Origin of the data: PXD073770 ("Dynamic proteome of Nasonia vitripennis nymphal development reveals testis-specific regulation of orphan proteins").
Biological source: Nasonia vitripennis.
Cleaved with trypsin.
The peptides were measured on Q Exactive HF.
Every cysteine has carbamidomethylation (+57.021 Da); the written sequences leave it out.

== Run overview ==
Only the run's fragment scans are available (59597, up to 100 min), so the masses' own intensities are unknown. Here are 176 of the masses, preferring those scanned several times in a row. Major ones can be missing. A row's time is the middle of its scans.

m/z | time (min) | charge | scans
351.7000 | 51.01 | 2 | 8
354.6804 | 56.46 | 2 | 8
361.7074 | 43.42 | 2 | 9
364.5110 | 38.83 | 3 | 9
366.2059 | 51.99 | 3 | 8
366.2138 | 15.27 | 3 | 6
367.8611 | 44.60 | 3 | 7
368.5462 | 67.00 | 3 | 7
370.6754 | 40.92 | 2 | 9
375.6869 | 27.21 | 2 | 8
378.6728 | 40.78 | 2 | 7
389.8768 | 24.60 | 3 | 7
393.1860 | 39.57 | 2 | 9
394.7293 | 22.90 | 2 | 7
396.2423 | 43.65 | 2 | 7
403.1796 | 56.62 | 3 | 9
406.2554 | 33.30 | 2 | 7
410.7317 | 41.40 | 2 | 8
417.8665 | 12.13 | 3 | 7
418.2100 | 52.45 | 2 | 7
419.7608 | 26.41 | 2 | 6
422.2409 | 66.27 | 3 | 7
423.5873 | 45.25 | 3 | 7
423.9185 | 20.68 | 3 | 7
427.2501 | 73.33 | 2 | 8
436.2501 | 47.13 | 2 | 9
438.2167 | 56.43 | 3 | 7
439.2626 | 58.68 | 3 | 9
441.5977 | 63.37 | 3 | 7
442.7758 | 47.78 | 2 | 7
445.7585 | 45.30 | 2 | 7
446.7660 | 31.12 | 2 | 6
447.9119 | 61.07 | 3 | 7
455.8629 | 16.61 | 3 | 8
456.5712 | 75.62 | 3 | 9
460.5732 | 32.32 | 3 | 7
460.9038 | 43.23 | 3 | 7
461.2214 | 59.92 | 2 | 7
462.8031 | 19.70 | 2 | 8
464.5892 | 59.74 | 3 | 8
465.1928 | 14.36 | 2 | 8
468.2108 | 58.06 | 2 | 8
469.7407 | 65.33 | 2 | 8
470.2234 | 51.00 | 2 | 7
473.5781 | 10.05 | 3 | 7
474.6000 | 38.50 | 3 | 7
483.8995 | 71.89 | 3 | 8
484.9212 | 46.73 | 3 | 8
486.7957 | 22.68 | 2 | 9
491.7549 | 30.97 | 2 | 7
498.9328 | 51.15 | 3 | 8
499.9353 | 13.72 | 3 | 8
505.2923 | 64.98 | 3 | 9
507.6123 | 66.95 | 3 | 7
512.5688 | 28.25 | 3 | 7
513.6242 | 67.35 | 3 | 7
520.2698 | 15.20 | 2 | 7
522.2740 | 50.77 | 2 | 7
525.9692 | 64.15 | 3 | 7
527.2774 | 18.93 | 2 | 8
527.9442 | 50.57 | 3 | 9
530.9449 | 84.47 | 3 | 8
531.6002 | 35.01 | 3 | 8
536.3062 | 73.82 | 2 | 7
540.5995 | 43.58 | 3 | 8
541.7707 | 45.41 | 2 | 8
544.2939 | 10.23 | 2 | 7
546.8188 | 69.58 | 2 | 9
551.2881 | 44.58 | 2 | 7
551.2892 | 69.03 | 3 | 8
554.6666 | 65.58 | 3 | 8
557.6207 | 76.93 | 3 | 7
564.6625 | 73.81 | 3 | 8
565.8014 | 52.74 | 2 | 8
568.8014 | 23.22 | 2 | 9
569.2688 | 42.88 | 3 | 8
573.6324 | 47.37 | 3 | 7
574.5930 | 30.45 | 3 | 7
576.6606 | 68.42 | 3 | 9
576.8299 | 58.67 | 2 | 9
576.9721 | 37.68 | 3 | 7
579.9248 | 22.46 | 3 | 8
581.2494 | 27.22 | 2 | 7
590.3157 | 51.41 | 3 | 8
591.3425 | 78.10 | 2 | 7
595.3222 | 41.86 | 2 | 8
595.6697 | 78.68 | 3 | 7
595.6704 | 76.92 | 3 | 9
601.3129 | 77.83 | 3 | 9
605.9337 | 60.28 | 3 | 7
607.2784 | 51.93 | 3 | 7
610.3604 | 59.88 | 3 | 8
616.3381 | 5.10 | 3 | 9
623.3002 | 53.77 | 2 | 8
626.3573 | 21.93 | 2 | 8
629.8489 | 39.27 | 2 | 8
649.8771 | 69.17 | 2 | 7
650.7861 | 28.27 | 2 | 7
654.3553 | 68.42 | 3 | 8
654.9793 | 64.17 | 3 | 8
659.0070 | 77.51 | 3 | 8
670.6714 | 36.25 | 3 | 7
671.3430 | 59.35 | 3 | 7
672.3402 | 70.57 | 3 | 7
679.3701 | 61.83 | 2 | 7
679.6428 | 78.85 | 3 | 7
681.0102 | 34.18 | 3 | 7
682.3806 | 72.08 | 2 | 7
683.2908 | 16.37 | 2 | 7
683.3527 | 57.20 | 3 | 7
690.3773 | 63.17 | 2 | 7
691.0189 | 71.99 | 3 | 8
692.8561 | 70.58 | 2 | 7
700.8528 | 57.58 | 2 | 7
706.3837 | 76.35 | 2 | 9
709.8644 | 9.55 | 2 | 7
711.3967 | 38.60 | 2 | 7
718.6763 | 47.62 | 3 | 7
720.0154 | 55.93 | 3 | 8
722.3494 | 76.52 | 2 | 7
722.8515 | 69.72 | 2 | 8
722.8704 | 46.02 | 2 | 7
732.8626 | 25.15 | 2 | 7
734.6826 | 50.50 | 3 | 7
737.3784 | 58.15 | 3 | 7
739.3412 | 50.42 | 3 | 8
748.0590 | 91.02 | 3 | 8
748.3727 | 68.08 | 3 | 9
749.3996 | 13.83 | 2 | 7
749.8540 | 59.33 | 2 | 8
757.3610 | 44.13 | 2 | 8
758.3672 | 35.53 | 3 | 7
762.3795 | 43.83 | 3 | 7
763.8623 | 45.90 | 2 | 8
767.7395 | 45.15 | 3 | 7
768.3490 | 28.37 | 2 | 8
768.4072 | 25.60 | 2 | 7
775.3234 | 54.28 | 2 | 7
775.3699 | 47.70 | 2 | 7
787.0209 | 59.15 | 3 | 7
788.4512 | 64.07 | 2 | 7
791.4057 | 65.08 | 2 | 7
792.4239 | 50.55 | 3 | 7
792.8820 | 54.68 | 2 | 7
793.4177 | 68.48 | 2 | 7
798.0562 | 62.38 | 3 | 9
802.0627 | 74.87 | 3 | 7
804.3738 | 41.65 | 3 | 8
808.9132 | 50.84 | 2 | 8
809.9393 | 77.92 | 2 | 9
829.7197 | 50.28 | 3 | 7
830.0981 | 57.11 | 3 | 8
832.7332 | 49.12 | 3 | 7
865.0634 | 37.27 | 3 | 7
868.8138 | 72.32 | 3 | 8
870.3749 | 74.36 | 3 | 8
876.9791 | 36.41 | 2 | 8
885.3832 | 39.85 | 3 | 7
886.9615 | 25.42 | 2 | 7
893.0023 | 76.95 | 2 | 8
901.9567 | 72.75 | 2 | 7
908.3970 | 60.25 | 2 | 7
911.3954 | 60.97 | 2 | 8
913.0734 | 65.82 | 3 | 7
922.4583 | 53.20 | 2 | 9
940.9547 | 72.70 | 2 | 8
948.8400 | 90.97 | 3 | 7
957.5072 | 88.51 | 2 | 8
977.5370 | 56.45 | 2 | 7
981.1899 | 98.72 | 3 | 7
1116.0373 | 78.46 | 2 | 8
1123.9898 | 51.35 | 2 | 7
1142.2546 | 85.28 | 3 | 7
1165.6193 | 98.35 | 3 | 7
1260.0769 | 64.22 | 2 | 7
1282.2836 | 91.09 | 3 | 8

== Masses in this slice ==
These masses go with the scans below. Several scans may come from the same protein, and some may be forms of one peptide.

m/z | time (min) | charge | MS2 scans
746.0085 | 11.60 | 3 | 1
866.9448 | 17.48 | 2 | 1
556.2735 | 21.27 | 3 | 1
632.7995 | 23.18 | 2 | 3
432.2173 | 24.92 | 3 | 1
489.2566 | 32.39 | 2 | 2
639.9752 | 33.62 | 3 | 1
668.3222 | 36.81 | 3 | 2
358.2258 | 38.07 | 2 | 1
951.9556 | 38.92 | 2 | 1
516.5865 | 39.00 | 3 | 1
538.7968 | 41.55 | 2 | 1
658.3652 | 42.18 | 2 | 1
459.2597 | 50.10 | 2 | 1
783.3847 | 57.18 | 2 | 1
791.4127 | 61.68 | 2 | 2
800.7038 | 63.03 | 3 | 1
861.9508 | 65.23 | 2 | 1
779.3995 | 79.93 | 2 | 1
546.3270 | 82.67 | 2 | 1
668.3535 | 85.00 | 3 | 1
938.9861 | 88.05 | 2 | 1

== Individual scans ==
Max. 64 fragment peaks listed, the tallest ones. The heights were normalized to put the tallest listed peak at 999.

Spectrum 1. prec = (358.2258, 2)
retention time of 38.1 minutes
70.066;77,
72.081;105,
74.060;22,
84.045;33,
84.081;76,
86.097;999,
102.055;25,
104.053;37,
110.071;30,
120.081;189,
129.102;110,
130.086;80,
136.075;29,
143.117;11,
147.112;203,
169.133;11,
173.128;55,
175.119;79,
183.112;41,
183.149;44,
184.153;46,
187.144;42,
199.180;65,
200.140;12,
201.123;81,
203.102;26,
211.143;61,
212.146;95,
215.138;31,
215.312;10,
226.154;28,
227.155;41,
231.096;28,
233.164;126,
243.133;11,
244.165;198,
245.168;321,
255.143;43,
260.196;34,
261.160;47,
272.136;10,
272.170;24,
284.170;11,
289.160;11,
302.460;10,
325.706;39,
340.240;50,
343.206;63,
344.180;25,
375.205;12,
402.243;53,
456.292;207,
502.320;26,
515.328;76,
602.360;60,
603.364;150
Peaks accounted for:
ion	m/z
y1	175.12
y4	402.24
y5	515.33
y6	602.36
b2	201.12
b2-H2O	183.11
a2	173.13
L/I immonium	86.10
Sequences that fit:
1) LSLGLGR: 70%
2) other: 30%

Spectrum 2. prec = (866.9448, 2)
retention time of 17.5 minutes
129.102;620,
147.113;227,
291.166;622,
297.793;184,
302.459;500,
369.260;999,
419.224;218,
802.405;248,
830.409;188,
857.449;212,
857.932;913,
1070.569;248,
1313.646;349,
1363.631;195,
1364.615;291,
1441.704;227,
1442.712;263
Peaks accounted for:
ion	m/z
y1	147.11
y3	291.17
y4	419.22
y12	1363.63
b3	369.26
b9	1070.57
b11	1313.65
b12	1441.70
y1-H2O	129.10
precursor-NH3^2	857.93
b12+i	1442.71
Sequences that fit:
1) VIRPYQNAQNEQGSK isolated at M+1: 90%

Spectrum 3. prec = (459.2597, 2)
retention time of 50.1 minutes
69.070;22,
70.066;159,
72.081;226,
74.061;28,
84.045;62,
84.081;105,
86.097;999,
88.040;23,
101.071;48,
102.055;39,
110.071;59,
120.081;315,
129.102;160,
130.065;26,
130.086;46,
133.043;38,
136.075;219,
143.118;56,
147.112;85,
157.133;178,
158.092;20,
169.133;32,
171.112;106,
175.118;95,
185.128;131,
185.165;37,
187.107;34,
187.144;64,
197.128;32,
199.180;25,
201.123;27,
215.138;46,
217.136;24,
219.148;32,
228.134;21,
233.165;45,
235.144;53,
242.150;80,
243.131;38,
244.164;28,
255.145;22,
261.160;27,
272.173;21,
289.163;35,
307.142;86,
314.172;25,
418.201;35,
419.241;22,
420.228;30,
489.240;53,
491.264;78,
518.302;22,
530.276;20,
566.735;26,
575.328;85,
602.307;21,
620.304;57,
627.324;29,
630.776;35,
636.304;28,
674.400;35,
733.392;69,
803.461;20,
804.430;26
Peaks accounted for:
ion	m/z
y1	147.11
y2	307.14
y3	420.23
y4	491.26
y5	620.30
y6	733.39
y7	804.43
b2	185.13
y1-H2O	129.10
y1-NH3	130.09
a2	157.13
internal ALE	314.17
E-H2O immonium	84.05
K-NH3 immonium	84.08
L/I immonium	86.10
E immonium	102.06
C(cam) immonium	133.04
Sequences that fit:
1) LALEALCK: 99%

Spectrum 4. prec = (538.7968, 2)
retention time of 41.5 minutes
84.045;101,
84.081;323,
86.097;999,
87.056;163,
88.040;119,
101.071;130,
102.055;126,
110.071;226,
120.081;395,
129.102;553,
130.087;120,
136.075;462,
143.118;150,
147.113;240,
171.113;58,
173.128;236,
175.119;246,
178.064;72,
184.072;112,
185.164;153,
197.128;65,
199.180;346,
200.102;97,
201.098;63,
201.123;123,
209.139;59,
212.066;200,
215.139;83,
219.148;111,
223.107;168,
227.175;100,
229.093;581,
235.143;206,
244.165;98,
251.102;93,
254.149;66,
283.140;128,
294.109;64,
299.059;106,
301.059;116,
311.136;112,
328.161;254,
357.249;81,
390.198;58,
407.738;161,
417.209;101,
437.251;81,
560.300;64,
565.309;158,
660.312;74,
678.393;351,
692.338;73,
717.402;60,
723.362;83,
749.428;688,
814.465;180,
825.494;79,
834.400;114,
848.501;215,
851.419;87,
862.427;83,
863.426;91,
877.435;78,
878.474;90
Peaks accounted for:
ion	m/z
y1	175.12
y3	437.25
y4	565.31
y5	678.39
y6	749.43
y7	848.50
b2	229.09
b3	328.16
b2-NH3	212.07
b3-NH3	311.14
a1	87.06
a2	201.10
internal VA-CO	143.12
internal VA	171.11
Q-NH3 immonium	84.05
L/I immonium	86.10
Q immonium	101.07
Y immonium	136.08
Sequences that fit:
1) NNVALQYVR: 99%

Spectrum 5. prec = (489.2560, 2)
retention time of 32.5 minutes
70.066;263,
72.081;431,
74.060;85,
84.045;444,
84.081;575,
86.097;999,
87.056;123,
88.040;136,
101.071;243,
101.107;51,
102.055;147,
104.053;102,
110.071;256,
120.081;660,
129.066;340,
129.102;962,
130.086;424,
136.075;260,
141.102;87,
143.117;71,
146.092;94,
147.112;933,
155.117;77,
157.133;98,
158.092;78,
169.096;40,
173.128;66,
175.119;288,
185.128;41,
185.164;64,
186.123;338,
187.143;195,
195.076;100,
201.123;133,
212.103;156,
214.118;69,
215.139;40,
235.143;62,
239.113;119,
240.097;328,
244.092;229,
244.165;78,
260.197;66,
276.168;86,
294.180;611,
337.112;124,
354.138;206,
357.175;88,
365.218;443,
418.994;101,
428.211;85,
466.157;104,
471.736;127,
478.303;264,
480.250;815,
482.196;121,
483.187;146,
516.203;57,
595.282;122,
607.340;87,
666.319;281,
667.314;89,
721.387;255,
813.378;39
Peaks accounted for:
ion	m/z
y1	147.11
y2	294.18
y3	365.22
y4	478.30
y5	607.34
y6	721.39
y1-H2O	129.10
y1-NH3	130.09
y2-H2O	276.17
b2-H2O	239.11
b2-NH3	240.10
b3-NH3	354.14
b4-H2O	482.20
b4-NH3	483.19
b5-H2O	595.28
b6-H2O	666.32
a1	101.07
precursor-H2O^2	480.25
internal LA-CO	157.13
internal LA	185.13
internal NE	244.09
internal NEL	357.18
internal NELA	428.21
E-H2O immonium	84.05
K-NH3 immonium	84.08
L/I immonium	86.10
N immonium	87.06
K immonium	101.11
E immonium	102.06
F immonium	120.08
Sequences that fit:
1) QQNELAFK: 99%

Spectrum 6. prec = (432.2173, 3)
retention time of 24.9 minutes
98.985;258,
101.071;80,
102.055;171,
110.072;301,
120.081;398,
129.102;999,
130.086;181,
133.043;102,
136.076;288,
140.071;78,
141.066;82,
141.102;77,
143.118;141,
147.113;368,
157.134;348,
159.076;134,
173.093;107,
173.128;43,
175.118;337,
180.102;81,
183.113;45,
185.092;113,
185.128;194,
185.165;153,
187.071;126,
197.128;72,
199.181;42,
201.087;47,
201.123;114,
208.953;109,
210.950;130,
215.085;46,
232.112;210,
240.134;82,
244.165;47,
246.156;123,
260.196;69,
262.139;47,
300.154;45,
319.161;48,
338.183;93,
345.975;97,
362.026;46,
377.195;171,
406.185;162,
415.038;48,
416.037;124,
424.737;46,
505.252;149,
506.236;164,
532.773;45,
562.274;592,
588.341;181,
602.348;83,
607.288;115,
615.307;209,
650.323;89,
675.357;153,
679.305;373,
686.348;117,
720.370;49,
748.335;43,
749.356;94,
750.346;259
Peaks accounted for:
ion	m/z
y1	175.12
y2	246.16
y3	377.20
y4	506.24
y5	607.29
y6	720.37
y7^2	424.74
y9^2	532.77
a1	102.06
Sequences that fit:
1) ETSEKLTEMAR: 90%

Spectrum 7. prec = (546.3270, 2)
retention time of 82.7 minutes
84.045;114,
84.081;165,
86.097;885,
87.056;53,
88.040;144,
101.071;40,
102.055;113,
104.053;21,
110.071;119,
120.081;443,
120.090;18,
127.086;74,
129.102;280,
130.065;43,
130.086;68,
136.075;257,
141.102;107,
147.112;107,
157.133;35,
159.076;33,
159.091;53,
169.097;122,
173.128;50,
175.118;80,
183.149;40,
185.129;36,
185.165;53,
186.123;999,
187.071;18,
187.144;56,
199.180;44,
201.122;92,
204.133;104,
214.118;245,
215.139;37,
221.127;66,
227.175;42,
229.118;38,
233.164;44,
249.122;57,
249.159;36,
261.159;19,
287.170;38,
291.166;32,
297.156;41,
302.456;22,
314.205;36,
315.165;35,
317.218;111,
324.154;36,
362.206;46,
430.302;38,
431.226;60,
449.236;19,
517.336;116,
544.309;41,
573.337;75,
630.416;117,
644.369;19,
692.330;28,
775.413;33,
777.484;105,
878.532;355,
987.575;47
Peaks accounted for:
ion	m/z
y1	147.11
y2	204.13
y3	317.22
y4	430.30
y5	517.34
y6	630.42
y7	777.48
y8	878.53
b2	214.12
b3	315.17
y1-H2O	129.10
y1-NH3	130.09
b3-H2O	297.16
a1	87.06
a2	186.12
a3	287.17
internal VT-CO	173.13
internal LL-CO	199.18
internal VT	201.12
internal TF-CO	221.13
internal LL	227.18
internal FL-CO	233.16
internal TF	249.12
internal FL	261.16
internal LSL	314.21
internal TFL	362.21
internal TFLS	449.24
K-NH3 immonium	84.08
L/I immonium	86.10
F immonium	120.08
Sequences that fit:
1) NVTFLSLLGK: 99%

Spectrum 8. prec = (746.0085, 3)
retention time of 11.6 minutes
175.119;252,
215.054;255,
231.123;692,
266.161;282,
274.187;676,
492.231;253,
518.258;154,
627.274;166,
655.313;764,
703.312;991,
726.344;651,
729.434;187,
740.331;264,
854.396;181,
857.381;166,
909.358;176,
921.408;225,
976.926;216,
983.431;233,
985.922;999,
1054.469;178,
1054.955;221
Peaks accounted for:
ion	m/z
y1	175.12
y2	274.19
y4	518.26
y5	655.31
y6	726.34
y7	854.40
y8^2	492.23
y15^2	921.41
y16^2	985.92
y17^2	1054.47
y17^3	703.31
b2	266.16
b10^2	627.27
y16-H2O^2	976.93
precursor-NH3^3	740.33
Sequences that fit:
1) KHEEVEKEEDEQAHDEVR: 99%

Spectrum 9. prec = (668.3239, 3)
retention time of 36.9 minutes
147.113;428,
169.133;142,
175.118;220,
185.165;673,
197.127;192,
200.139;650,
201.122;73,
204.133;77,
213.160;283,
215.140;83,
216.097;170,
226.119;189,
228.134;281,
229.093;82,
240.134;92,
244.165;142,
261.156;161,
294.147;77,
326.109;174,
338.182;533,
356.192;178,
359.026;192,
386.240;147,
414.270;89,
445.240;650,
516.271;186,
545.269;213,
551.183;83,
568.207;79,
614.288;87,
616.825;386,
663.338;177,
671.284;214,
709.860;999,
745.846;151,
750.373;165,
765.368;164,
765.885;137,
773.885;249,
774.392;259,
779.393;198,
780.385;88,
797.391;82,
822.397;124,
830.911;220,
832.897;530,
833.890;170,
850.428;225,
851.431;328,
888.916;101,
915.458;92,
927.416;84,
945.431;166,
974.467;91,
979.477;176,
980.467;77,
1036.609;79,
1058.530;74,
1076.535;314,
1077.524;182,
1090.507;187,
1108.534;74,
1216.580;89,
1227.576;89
Peaks accounted for:
ion	m/z
y1	147.11
y2	261.16
y4	445.24
y5	516.27
y6	663.34
y7	750.37
y8	851.43
y9	979.48
y10	1076.54
y11^2	616.83
y12^2	709.86
y13^2	773.89
y14^2	830.91
b4	229.09
b9	927.42
y10-H2O	1058.53
y13-NH3^2	765.37
y14-NH3^2	822.40
b5-NH3	326.11
b7-NH3	568.21
y13^2+i	774.39
Sequences that fit:
1) GGGGNNQWRPQTSFAPSNK: 99%

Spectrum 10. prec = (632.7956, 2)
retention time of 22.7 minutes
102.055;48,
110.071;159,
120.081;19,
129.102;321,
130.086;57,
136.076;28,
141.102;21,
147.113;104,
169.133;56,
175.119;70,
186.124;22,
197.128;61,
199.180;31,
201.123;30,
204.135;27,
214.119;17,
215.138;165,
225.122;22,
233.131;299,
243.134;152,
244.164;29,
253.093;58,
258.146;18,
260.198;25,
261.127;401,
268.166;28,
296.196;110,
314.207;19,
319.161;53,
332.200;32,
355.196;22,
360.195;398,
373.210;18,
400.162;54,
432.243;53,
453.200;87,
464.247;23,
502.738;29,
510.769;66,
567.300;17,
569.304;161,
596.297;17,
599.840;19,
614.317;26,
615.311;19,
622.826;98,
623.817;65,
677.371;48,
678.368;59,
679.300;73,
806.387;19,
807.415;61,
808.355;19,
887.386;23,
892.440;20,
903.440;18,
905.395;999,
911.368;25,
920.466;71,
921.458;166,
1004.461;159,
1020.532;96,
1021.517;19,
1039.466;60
Peaks accounted for:
ion	m/z
y1	175.12
y7	679.30
y9	905.40
y9^2	453.20
y10	1004.46
y10^2	502.74
b2	261.13
b3	360.20
y9-H2O	887.39
b2-CH4SO	197.13
b3-CH4SO	296.20
a2	233.13
a3	332.20
E immonium	102.06
Sequences that fit:
1) M[+15.9949]IVPEGESSGSR: 90%

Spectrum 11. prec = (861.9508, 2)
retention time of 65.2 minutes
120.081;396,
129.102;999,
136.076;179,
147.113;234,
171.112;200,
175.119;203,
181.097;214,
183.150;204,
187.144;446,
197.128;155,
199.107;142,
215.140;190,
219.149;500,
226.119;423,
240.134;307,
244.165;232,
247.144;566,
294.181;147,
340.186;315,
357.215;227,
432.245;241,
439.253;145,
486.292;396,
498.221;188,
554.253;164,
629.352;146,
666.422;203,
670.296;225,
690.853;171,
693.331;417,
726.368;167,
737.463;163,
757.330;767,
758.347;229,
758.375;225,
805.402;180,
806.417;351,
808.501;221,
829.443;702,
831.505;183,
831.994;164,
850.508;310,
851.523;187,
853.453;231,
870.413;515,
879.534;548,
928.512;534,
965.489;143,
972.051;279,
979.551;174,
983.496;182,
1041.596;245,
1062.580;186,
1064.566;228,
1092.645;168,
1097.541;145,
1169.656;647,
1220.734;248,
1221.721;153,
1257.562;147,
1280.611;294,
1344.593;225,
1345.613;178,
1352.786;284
Peaks accounted for:
ion	m/z
y1	147.11
y11	1169.66
b6	554.25
y1-H2O	129.10
precursor-NH3^2	853.45
Sequences that fit:
1) GGVDPQPIINQVEAGTK: 60%
2) other: 40%
Likely also present: VFMSCNLISGM[+15.9949]YQR, charge 2, m/z 861.39; its peaks: y1 175.12, b2 247.14, y5 670.30, y6 757.33, y7 870.41, y8 983.50, y9 1097.54

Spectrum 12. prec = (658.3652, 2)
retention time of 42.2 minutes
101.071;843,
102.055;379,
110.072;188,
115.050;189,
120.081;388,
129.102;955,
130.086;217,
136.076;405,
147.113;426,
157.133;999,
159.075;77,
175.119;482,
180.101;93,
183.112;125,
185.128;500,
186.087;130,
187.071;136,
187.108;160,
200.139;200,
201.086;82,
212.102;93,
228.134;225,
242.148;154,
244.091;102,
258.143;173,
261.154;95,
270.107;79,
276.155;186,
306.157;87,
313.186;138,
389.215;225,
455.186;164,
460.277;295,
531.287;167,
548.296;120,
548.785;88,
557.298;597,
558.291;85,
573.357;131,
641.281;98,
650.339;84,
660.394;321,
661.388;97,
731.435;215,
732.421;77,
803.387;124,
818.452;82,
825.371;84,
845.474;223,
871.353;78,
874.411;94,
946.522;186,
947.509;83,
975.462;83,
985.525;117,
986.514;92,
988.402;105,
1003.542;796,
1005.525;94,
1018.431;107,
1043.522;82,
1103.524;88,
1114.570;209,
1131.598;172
Peaks accounted for:
ion	m/z
y1	147.11
y2	276.16
y4	460.28
y5	573.36
y6	660.39
y7	731.44
y8	845.47
y9	946.52
y10	1003.54
y11	1131.60
b2	185.13
b3	313.19
y1-H2O	129.10
y1-NH3	130.09
y2-H2O	258.14
y10-H2O	985.53
y10-NH3	986.51
y11-NH3	1114.57
y11-H2O^2	557.30
a2	157.13
internal GT	159.08
internal QG	186.09
internal LQ	242.15
Q immonium	101.07
E immonium	102.06
Sequences that fit:
1) ALQGTNASLALEK: 99%

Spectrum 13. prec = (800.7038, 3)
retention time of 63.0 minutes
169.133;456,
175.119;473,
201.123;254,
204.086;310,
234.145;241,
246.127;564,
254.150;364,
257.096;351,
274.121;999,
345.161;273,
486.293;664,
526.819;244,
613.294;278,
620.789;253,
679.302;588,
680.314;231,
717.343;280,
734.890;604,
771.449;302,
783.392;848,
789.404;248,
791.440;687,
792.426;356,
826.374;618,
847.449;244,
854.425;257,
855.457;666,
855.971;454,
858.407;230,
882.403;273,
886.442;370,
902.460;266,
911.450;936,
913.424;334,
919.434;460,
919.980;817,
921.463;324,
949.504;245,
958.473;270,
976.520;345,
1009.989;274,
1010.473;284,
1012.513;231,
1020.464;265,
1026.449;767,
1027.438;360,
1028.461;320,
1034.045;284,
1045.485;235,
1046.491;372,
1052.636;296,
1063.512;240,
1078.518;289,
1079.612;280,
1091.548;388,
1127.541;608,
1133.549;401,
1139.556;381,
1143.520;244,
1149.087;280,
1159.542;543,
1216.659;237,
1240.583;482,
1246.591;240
Peaks accounted for:
ion	m/z
y1	175.12
y8	1028.46
y11^2	679.30
b9	858.41
b13	1240.58
b13^2	620.79
Sequences that fit:
1) LHHGTAGPSSPTPMPYQSYSQR isolated at M+1: 60%
2) other: 40%

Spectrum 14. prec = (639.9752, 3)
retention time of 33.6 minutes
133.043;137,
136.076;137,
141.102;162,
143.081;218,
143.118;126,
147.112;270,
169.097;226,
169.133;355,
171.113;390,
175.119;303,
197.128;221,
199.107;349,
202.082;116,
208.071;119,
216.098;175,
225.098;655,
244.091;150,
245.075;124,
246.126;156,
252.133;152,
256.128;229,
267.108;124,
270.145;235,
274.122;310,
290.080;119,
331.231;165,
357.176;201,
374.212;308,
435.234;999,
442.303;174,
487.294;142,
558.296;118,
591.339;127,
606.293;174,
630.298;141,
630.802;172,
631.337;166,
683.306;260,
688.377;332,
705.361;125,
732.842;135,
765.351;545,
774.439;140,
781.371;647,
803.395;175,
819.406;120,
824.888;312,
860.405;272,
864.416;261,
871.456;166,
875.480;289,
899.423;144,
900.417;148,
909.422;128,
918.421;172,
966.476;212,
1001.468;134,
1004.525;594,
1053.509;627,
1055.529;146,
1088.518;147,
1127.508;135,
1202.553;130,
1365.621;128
Peaks accounted for:
ion	m/z
y1	175.12
y3	435.23
y6	765.35
y7	864.42
y9	1088.52
y10	1202.55
y11	1365.62
y11^2	683.31
y12^2	732.84
y13^2	781.37
y14^2	824.89
y15^2	860.41
y16^3	606.29
b2	199.11
b3	270.15
b4	357.18
b3-H2O	252.13
b9-H2O	899.42
a2	171.11
internal PA-CO	141.10
internal PA	169.10
internal PV-CO	169.13
internal PV	197.13
internal NS	202.08
internal SQ	216.10
internal SH	225.10
internal QD	244.09
internal PAS	256.13
Y immonium	136.08
Sequences that fit:
1) TPASPVYNSHVSQDPYR: 99%

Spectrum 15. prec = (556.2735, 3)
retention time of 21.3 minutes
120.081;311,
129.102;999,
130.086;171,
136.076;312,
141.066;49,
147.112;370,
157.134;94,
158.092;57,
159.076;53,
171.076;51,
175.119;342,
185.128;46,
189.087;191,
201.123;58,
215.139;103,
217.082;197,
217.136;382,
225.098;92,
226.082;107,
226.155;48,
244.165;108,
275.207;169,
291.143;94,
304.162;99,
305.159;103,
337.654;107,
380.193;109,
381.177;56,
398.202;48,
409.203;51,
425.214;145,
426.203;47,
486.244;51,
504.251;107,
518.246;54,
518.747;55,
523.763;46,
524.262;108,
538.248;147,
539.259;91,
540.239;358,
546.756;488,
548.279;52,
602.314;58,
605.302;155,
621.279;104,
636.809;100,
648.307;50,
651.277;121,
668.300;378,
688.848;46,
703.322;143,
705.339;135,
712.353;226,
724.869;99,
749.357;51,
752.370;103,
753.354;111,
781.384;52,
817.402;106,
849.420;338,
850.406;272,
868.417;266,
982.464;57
Peaks accounted for:
ion	m/z
y1	175.12
y5	605.30
y6	752.37
y7	849.42
y7^2	425.21
y11^2	602.31
b2	225.10
b6	621.28
b8	817.40
b8^2	409.20
y1-NH3	158.09
y13-H2O^2	712.35
F immonium	120.08
Sequences that fit:
1) HSHTTGPVPFSNQTR isolated at M+1: 99%

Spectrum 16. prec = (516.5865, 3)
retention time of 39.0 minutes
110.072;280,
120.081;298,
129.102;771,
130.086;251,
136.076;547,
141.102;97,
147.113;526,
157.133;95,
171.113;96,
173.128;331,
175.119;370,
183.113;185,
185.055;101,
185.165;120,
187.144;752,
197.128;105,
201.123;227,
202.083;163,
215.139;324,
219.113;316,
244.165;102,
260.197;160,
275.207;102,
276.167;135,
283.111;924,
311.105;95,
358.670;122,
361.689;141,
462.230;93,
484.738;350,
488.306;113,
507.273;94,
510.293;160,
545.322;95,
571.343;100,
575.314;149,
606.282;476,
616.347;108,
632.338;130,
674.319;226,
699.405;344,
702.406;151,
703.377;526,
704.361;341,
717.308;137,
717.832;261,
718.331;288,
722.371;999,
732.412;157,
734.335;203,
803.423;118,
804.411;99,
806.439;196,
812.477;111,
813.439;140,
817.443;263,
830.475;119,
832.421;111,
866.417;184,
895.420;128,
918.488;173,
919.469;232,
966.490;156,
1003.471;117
Peaks accounted for:
ion	m/z
y1	175.12
y6	866.42
y7	1003.47
y10^2	674.32
y11^2	717.83
b2	201.12
b2-H2O	183.11
a2	173.13
a3	244.17
H immonium	110.07
Y immonium	136.08
y11^2+i	718.33
Sequences that fit:
1) LSACLHYYIHDR: 90%

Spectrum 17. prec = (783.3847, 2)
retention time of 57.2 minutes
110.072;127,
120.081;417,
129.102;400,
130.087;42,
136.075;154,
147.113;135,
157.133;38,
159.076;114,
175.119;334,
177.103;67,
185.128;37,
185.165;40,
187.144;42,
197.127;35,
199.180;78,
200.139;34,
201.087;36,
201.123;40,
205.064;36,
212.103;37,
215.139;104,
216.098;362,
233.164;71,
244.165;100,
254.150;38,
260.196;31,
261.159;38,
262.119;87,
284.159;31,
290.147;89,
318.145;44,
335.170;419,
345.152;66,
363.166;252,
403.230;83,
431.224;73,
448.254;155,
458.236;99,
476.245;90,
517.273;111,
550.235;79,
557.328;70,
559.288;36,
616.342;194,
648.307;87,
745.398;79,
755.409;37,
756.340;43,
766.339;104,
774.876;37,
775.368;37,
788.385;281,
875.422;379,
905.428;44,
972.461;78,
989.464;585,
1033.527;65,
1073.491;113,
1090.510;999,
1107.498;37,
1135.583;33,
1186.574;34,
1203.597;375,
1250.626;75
Peaks accounted for:
ion	m/z
y1	175.12
y2	290.15
y3	403.23
y4	517.27
y5	616.34
y7	788.39
y8	875.42
y9	989.46
y10	1090.51
y11	1203.60
b2	159.08
b3	216.10
b4	363.17
b5	476.25
y10-NH3	1073.49
y11-NH3	1186.57
b4-H2O	345.15
b5-H2O	458.24
b6-H2O	559.29
a4	335.17
a5	448.25
internal LT-CO	187.14
internal LT-H2O	197.13
internal LT	215.14
internal FL-CO	233.16
internal FL	261.16
internal GGF	262.12
F immonium	120.08
Sequences that fit:
1) TGGFLTNSGDVNLDR: 99%

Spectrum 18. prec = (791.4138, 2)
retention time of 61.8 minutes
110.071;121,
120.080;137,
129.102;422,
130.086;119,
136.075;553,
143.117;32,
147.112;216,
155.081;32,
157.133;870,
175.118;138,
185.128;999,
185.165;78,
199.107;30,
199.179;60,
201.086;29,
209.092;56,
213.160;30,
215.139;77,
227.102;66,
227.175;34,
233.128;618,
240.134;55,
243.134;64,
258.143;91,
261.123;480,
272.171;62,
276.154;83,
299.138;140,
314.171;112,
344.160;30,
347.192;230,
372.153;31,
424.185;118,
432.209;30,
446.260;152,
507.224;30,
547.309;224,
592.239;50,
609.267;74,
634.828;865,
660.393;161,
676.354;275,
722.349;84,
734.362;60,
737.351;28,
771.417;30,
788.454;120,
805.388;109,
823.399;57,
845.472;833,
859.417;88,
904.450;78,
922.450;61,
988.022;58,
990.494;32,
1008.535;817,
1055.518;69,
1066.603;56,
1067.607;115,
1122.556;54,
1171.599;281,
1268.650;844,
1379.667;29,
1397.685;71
Peaks accounted for:
ion	m/z
y1	147.11
y2	276.15
y3	347.19
y4	446.26
y5	547.31
y6	660.39
y7	788.45
y8	845.47
y9	1008.54
y10	1171.60
y11	1268.65
y11^2	634.83
y12	1397.69
b2	185.13
b3	314.17
b6	737.35
y1-H2O	129.10
y1-NH3	130.09
y2-H2O	258.14
y7-NH3	771.42
a2	157.13
internal EP-CO	199.11
internal AE	201.09
internal EP-H2O	209.09
internal LT	215.14
internal EP	227.10
internal PY-CO	233.13
internal LE	243.13
internal PY	261.12
internal PYY	424.19
internal PYYGQ	609.27
internal PYYGQL	722.35
Y immonium	136.08
Sequences that fit:
1) ALEPYYGQLTVAEK: 99%

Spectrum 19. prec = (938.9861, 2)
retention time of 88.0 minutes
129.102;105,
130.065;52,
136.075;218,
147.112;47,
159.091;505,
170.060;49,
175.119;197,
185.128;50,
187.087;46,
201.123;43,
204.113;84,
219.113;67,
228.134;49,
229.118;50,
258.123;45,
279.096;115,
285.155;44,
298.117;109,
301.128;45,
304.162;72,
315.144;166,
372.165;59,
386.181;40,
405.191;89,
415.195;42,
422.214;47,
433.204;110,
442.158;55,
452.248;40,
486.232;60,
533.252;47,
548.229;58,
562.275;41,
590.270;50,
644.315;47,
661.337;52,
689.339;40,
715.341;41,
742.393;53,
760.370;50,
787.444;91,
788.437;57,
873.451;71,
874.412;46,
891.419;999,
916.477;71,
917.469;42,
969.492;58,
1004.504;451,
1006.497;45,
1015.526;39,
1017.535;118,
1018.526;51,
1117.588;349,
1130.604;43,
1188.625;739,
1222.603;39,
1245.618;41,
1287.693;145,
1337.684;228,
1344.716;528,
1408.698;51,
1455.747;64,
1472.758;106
Peaks accounted for:
ion	m/z
y1	175.12
y2	304.16
y3	433.20
y4	548.23
y7	891.42
y8	1004.50
y9	1117.59
y10	1188.63
y11	1287.69
y12	1344.72
b2	219.11
b3	405.19
b4	533.25
b5	590.27
b6	689.34
b7	760.37
y3-H2O	415.20
y13-NH3	1455.75
a5	562.28
internal AL	185.13
internal GVA	228.13
internal AW	258.12
internal QGV	285.16
internal WQ	315.14
internal WQG	372.17
internal AWQ	386.18
W immonium	159.09
Sequences that fit:
1) FAWQGVALLPFVDEER: 99%

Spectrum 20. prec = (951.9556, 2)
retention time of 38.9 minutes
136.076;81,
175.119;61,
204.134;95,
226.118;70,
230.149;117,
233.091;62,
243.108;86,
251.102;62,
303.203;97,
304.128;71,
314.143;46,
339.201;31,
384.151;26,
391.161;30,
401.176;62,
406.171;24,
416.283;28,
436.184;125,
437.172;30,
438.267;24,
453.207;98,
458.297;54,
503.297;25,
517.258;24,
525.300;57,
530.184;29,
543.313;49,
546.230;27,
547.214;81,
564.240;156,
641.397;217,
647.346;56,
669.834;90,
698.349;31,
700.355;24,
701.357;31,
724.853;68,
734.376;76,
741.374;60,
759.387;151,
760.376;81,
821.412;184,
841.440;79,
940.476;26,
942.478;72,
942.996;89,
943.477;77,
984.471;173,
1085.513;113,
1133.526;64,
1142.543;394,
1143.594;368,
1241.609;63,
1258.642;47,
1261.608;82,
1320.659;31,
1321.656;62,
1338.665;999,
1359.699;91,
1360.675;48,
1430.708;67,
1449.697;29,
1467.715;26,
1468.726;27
Peaks accounted for:
ion	m/z
y1	175.12
y5	503.30
y7	647.35
y8	734.38
y9	821.41
y10	984.47
y11	1085.51
y12	1142.54
y13	1241.61
y14	1338.67
y14^2	669.83
b2	251.10
b4	436.18
b5	564.24
y14-H2O	1320.66
y15-NH3	1449.70
y15-H2O^2	724.85
b2-H2O	233.09
b3-H2O	304.13
b5-H2O	546.23
b5-NH3	547.21
internal QP	226.12
internal NQ	243.11
internal ANQ	314.14
internal SANQ	401.18
Y immonium	136.08
y14-H2O+i	1321.66
Sequences that fit:
1) YSANQPVGTYSSGSASGIR isolated at M+1: 99%

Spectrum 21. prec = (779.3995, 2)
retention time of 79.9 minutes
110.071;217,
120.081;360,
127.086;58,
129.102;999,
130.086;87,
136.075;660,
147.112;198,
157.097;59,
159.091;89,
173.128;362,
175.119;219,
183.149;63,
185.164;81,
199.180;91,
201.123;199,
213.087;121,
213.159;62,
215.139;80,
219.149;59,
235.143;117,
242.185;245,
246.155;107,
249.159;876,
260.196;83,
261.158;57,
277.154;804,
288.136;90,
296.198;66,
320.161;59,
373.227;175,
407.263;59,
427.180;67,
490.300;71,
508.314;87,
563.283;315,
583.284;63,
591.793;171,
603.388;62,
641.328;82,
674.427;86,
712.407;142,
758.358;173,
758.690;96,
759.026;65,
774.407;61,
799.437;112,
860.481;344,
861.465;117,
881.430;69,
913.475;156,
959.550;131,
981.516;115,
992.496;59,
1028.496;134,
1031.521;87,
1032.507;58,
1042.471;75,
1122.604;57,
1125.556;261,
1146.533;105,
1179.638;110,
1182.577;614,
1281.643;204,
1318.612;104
Peaks accounted for:
ion	m/z
y1	147.11
y2	260.20
y3	407.26
y4	508.31
y6	712.41
y7	799.44
y8	913.48
y9	1028.50
y10	1125.56
y10^2	563.28
y11	1182.58
y11^2	591.79
y12	1281.64
y12^2	641.33
b2	277.15
y1-H2O	129.10
y1-NH3	130.09
y2-H2O	242.19
y4-H2O	490.30
y11-NH3^2	583.28
a2	249.16
internal VG	157.10
internal PD	213.09
internal FL	261.16
internal YVG	320.16
F immonium	120.08
Y immonium	136.08
Sequences that fit:
1) LYVGPDNSGFTFLK: 99%

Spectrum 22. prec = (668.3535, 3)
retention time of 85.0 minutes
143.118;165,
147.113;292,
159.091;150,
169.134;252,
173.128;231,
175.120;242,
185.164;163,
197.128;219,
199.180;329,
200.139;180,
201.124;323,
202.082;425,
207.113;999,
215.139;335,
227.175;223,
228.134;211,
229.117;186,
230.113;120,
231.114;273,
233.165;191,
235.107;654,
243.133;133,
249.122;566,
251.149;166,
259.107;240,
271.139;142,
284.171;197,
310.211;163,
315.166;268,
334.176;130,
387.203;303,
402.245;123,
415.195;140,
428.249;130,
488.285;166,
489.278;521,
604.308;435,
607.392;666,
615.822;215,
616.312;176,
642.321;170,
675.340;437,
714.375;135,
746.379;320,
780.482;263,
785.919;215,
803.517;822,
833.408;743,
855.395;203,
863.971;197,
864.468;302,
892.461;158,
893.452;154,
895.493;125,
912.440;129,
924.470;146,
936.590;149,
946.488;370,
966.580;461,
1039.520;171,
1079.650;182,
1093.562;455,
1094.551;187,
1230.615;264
Peaks accounted for:
ion	m/z
y1	175.12
y4	402.25
y5	489.28
y6	604.31
y7	675.34
y8	746.38
y9	833.41
y10	946.49
y11	1093.56
y12	1230.62
y12^2	615.82
y15^2	785.92
y17^2	863.97
b2-H2O	259.11
b4-H2O	415.20
b6-H2O	642.32
b8-H2O	892.46
b8-NH3	893.45
b9-H2O	1039.52
a2	249.12
internal GVA	228.13
internal SAA	230.11
internal GVN	271.14
internal SGVA	315.17
y17^2+i	864.47
Sequences that fit:
1) EFGVNLLHFLSAADSGVAR: 90%

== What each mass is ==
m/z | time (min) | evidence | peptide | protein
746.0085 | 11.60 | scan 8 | KHEEVEKEEDEQAHDEVR | 5'-3' exoribonuclease (A0A7M7QJ59)
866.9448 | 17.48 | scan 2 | VIRPYQNAQNEQGSK isolated at M+1 | 5'-3' exoribonuclease (A0A7M7QJ59)
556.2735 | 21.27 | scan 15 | HSHTTGPVPFSNQTR isolated at M+1 | ARID domain-containing protein (A0A7M7TA00)
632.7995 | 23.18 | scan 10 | M[+15.9949]IVPEGESSGSR | 5'-3' exoribonuclease (A0A7M7QJ59)
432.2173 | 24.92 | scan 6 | ETSEKLTEMAR | 5'-3' exoribonuclease (A0A7M7QJ59)
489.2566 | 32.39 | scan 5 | QQNELAFK | 5'-3' exoribonuclease (A0A7M7QJ59)
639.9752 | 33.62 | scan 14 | TPASPVYNSHVSQDPYR | ARID domain-containing protein (A0A7M7TA00)
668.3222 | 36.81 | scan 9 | GGGGNNQWRPQTSFAPSNK | 5'-3' exoribonuclease (A0A7M7QJ59)
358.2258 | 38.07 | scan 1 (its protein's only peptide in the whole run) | LSLGLGR (uncertain) | Uncharacterized protein (A0A7M7G5K4), if the peptide is right (rests on one peptide)
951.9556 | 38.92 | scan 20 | YSANQPVGTYSSGSASGIR isolated at M+1 | ARID domain-containing protein (A0A7M7TA00)
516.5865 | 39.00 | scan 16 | LSACLHYYIHDR | 5'-3' exoribonuclease (A0A7M7QJ59)
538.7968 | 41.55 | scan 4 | NNVALQYVR | 5'-3' exoribonuclease (A0A7M7QJ59)
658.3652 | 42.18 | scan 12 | ALQGTNASLALEK | 5'-3' exoribonuclease (A0A7M7QJ59)
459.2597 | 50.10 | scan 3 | LALEALCK | ARID domain-containing protein (A0A7M7TA00)
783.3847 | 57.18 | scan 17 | TGGFLTNSGDVNLDR | 5'-3' exoribonuclease (A0A7M7QJ59)
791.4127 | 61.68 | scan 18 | ALEPYYGQLTVAEK | 5'-3' exoribonuclease (A0A7M7QJ59)
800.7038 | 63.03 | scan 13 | LHHGTAGPSSPTPMPYQSYSQR isolated at M+1 (uncertain) | ARID domain-containing protein (A0A7M7TA00), if the peptide is right
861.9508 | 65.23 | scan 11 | GGVDPQPIINQVEAGTK (uncertain) | ARID domain-containing protein (A0A7M7TA00), if the peptide is right
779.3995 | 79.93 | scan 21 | LYVGPDNSGFTFLK | 5'-3' exoribonuclease (A0A7M7QJ59)
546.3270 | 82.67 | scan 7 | NVTFLSLLGK | ARID domain-containing protein (A0A7M7TA00)
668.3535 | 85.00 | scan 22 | EFGVNLLHFLSAADSGVAR | ARID domain-containing protein (A0A7M7TA00)
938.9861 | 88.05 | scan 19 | FAWQGVALLPFVDEER | 5'-3' exoribonuclease (A0A7M7QJ59)

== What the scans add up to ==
- Scans 2, 4, 5, 6, 8, 9, 10, 12, 16, 17, 18, 19 and 21: 13 peptides of 5'-3' exoribonuclease (A0A7M7QJ59). These scans cover residues 124-134, 171-182, 370-384, 404-411, 474-498, 503-520, 546-554, 652-667, 671-684, 694-707, 800-818 and 920-934 of its 959 residues.
- Scans 3, 7, 14, 15, 20 and 22: 6 peptides of ARID domain-containing protein (A0A7M7TA00). These scans cover residues 124-138, 763-779, 1049-1067, 1733-1742, 1850-1857 and 1898-1916 of its 2021 residues. Scans 11 and 13 may belong here too.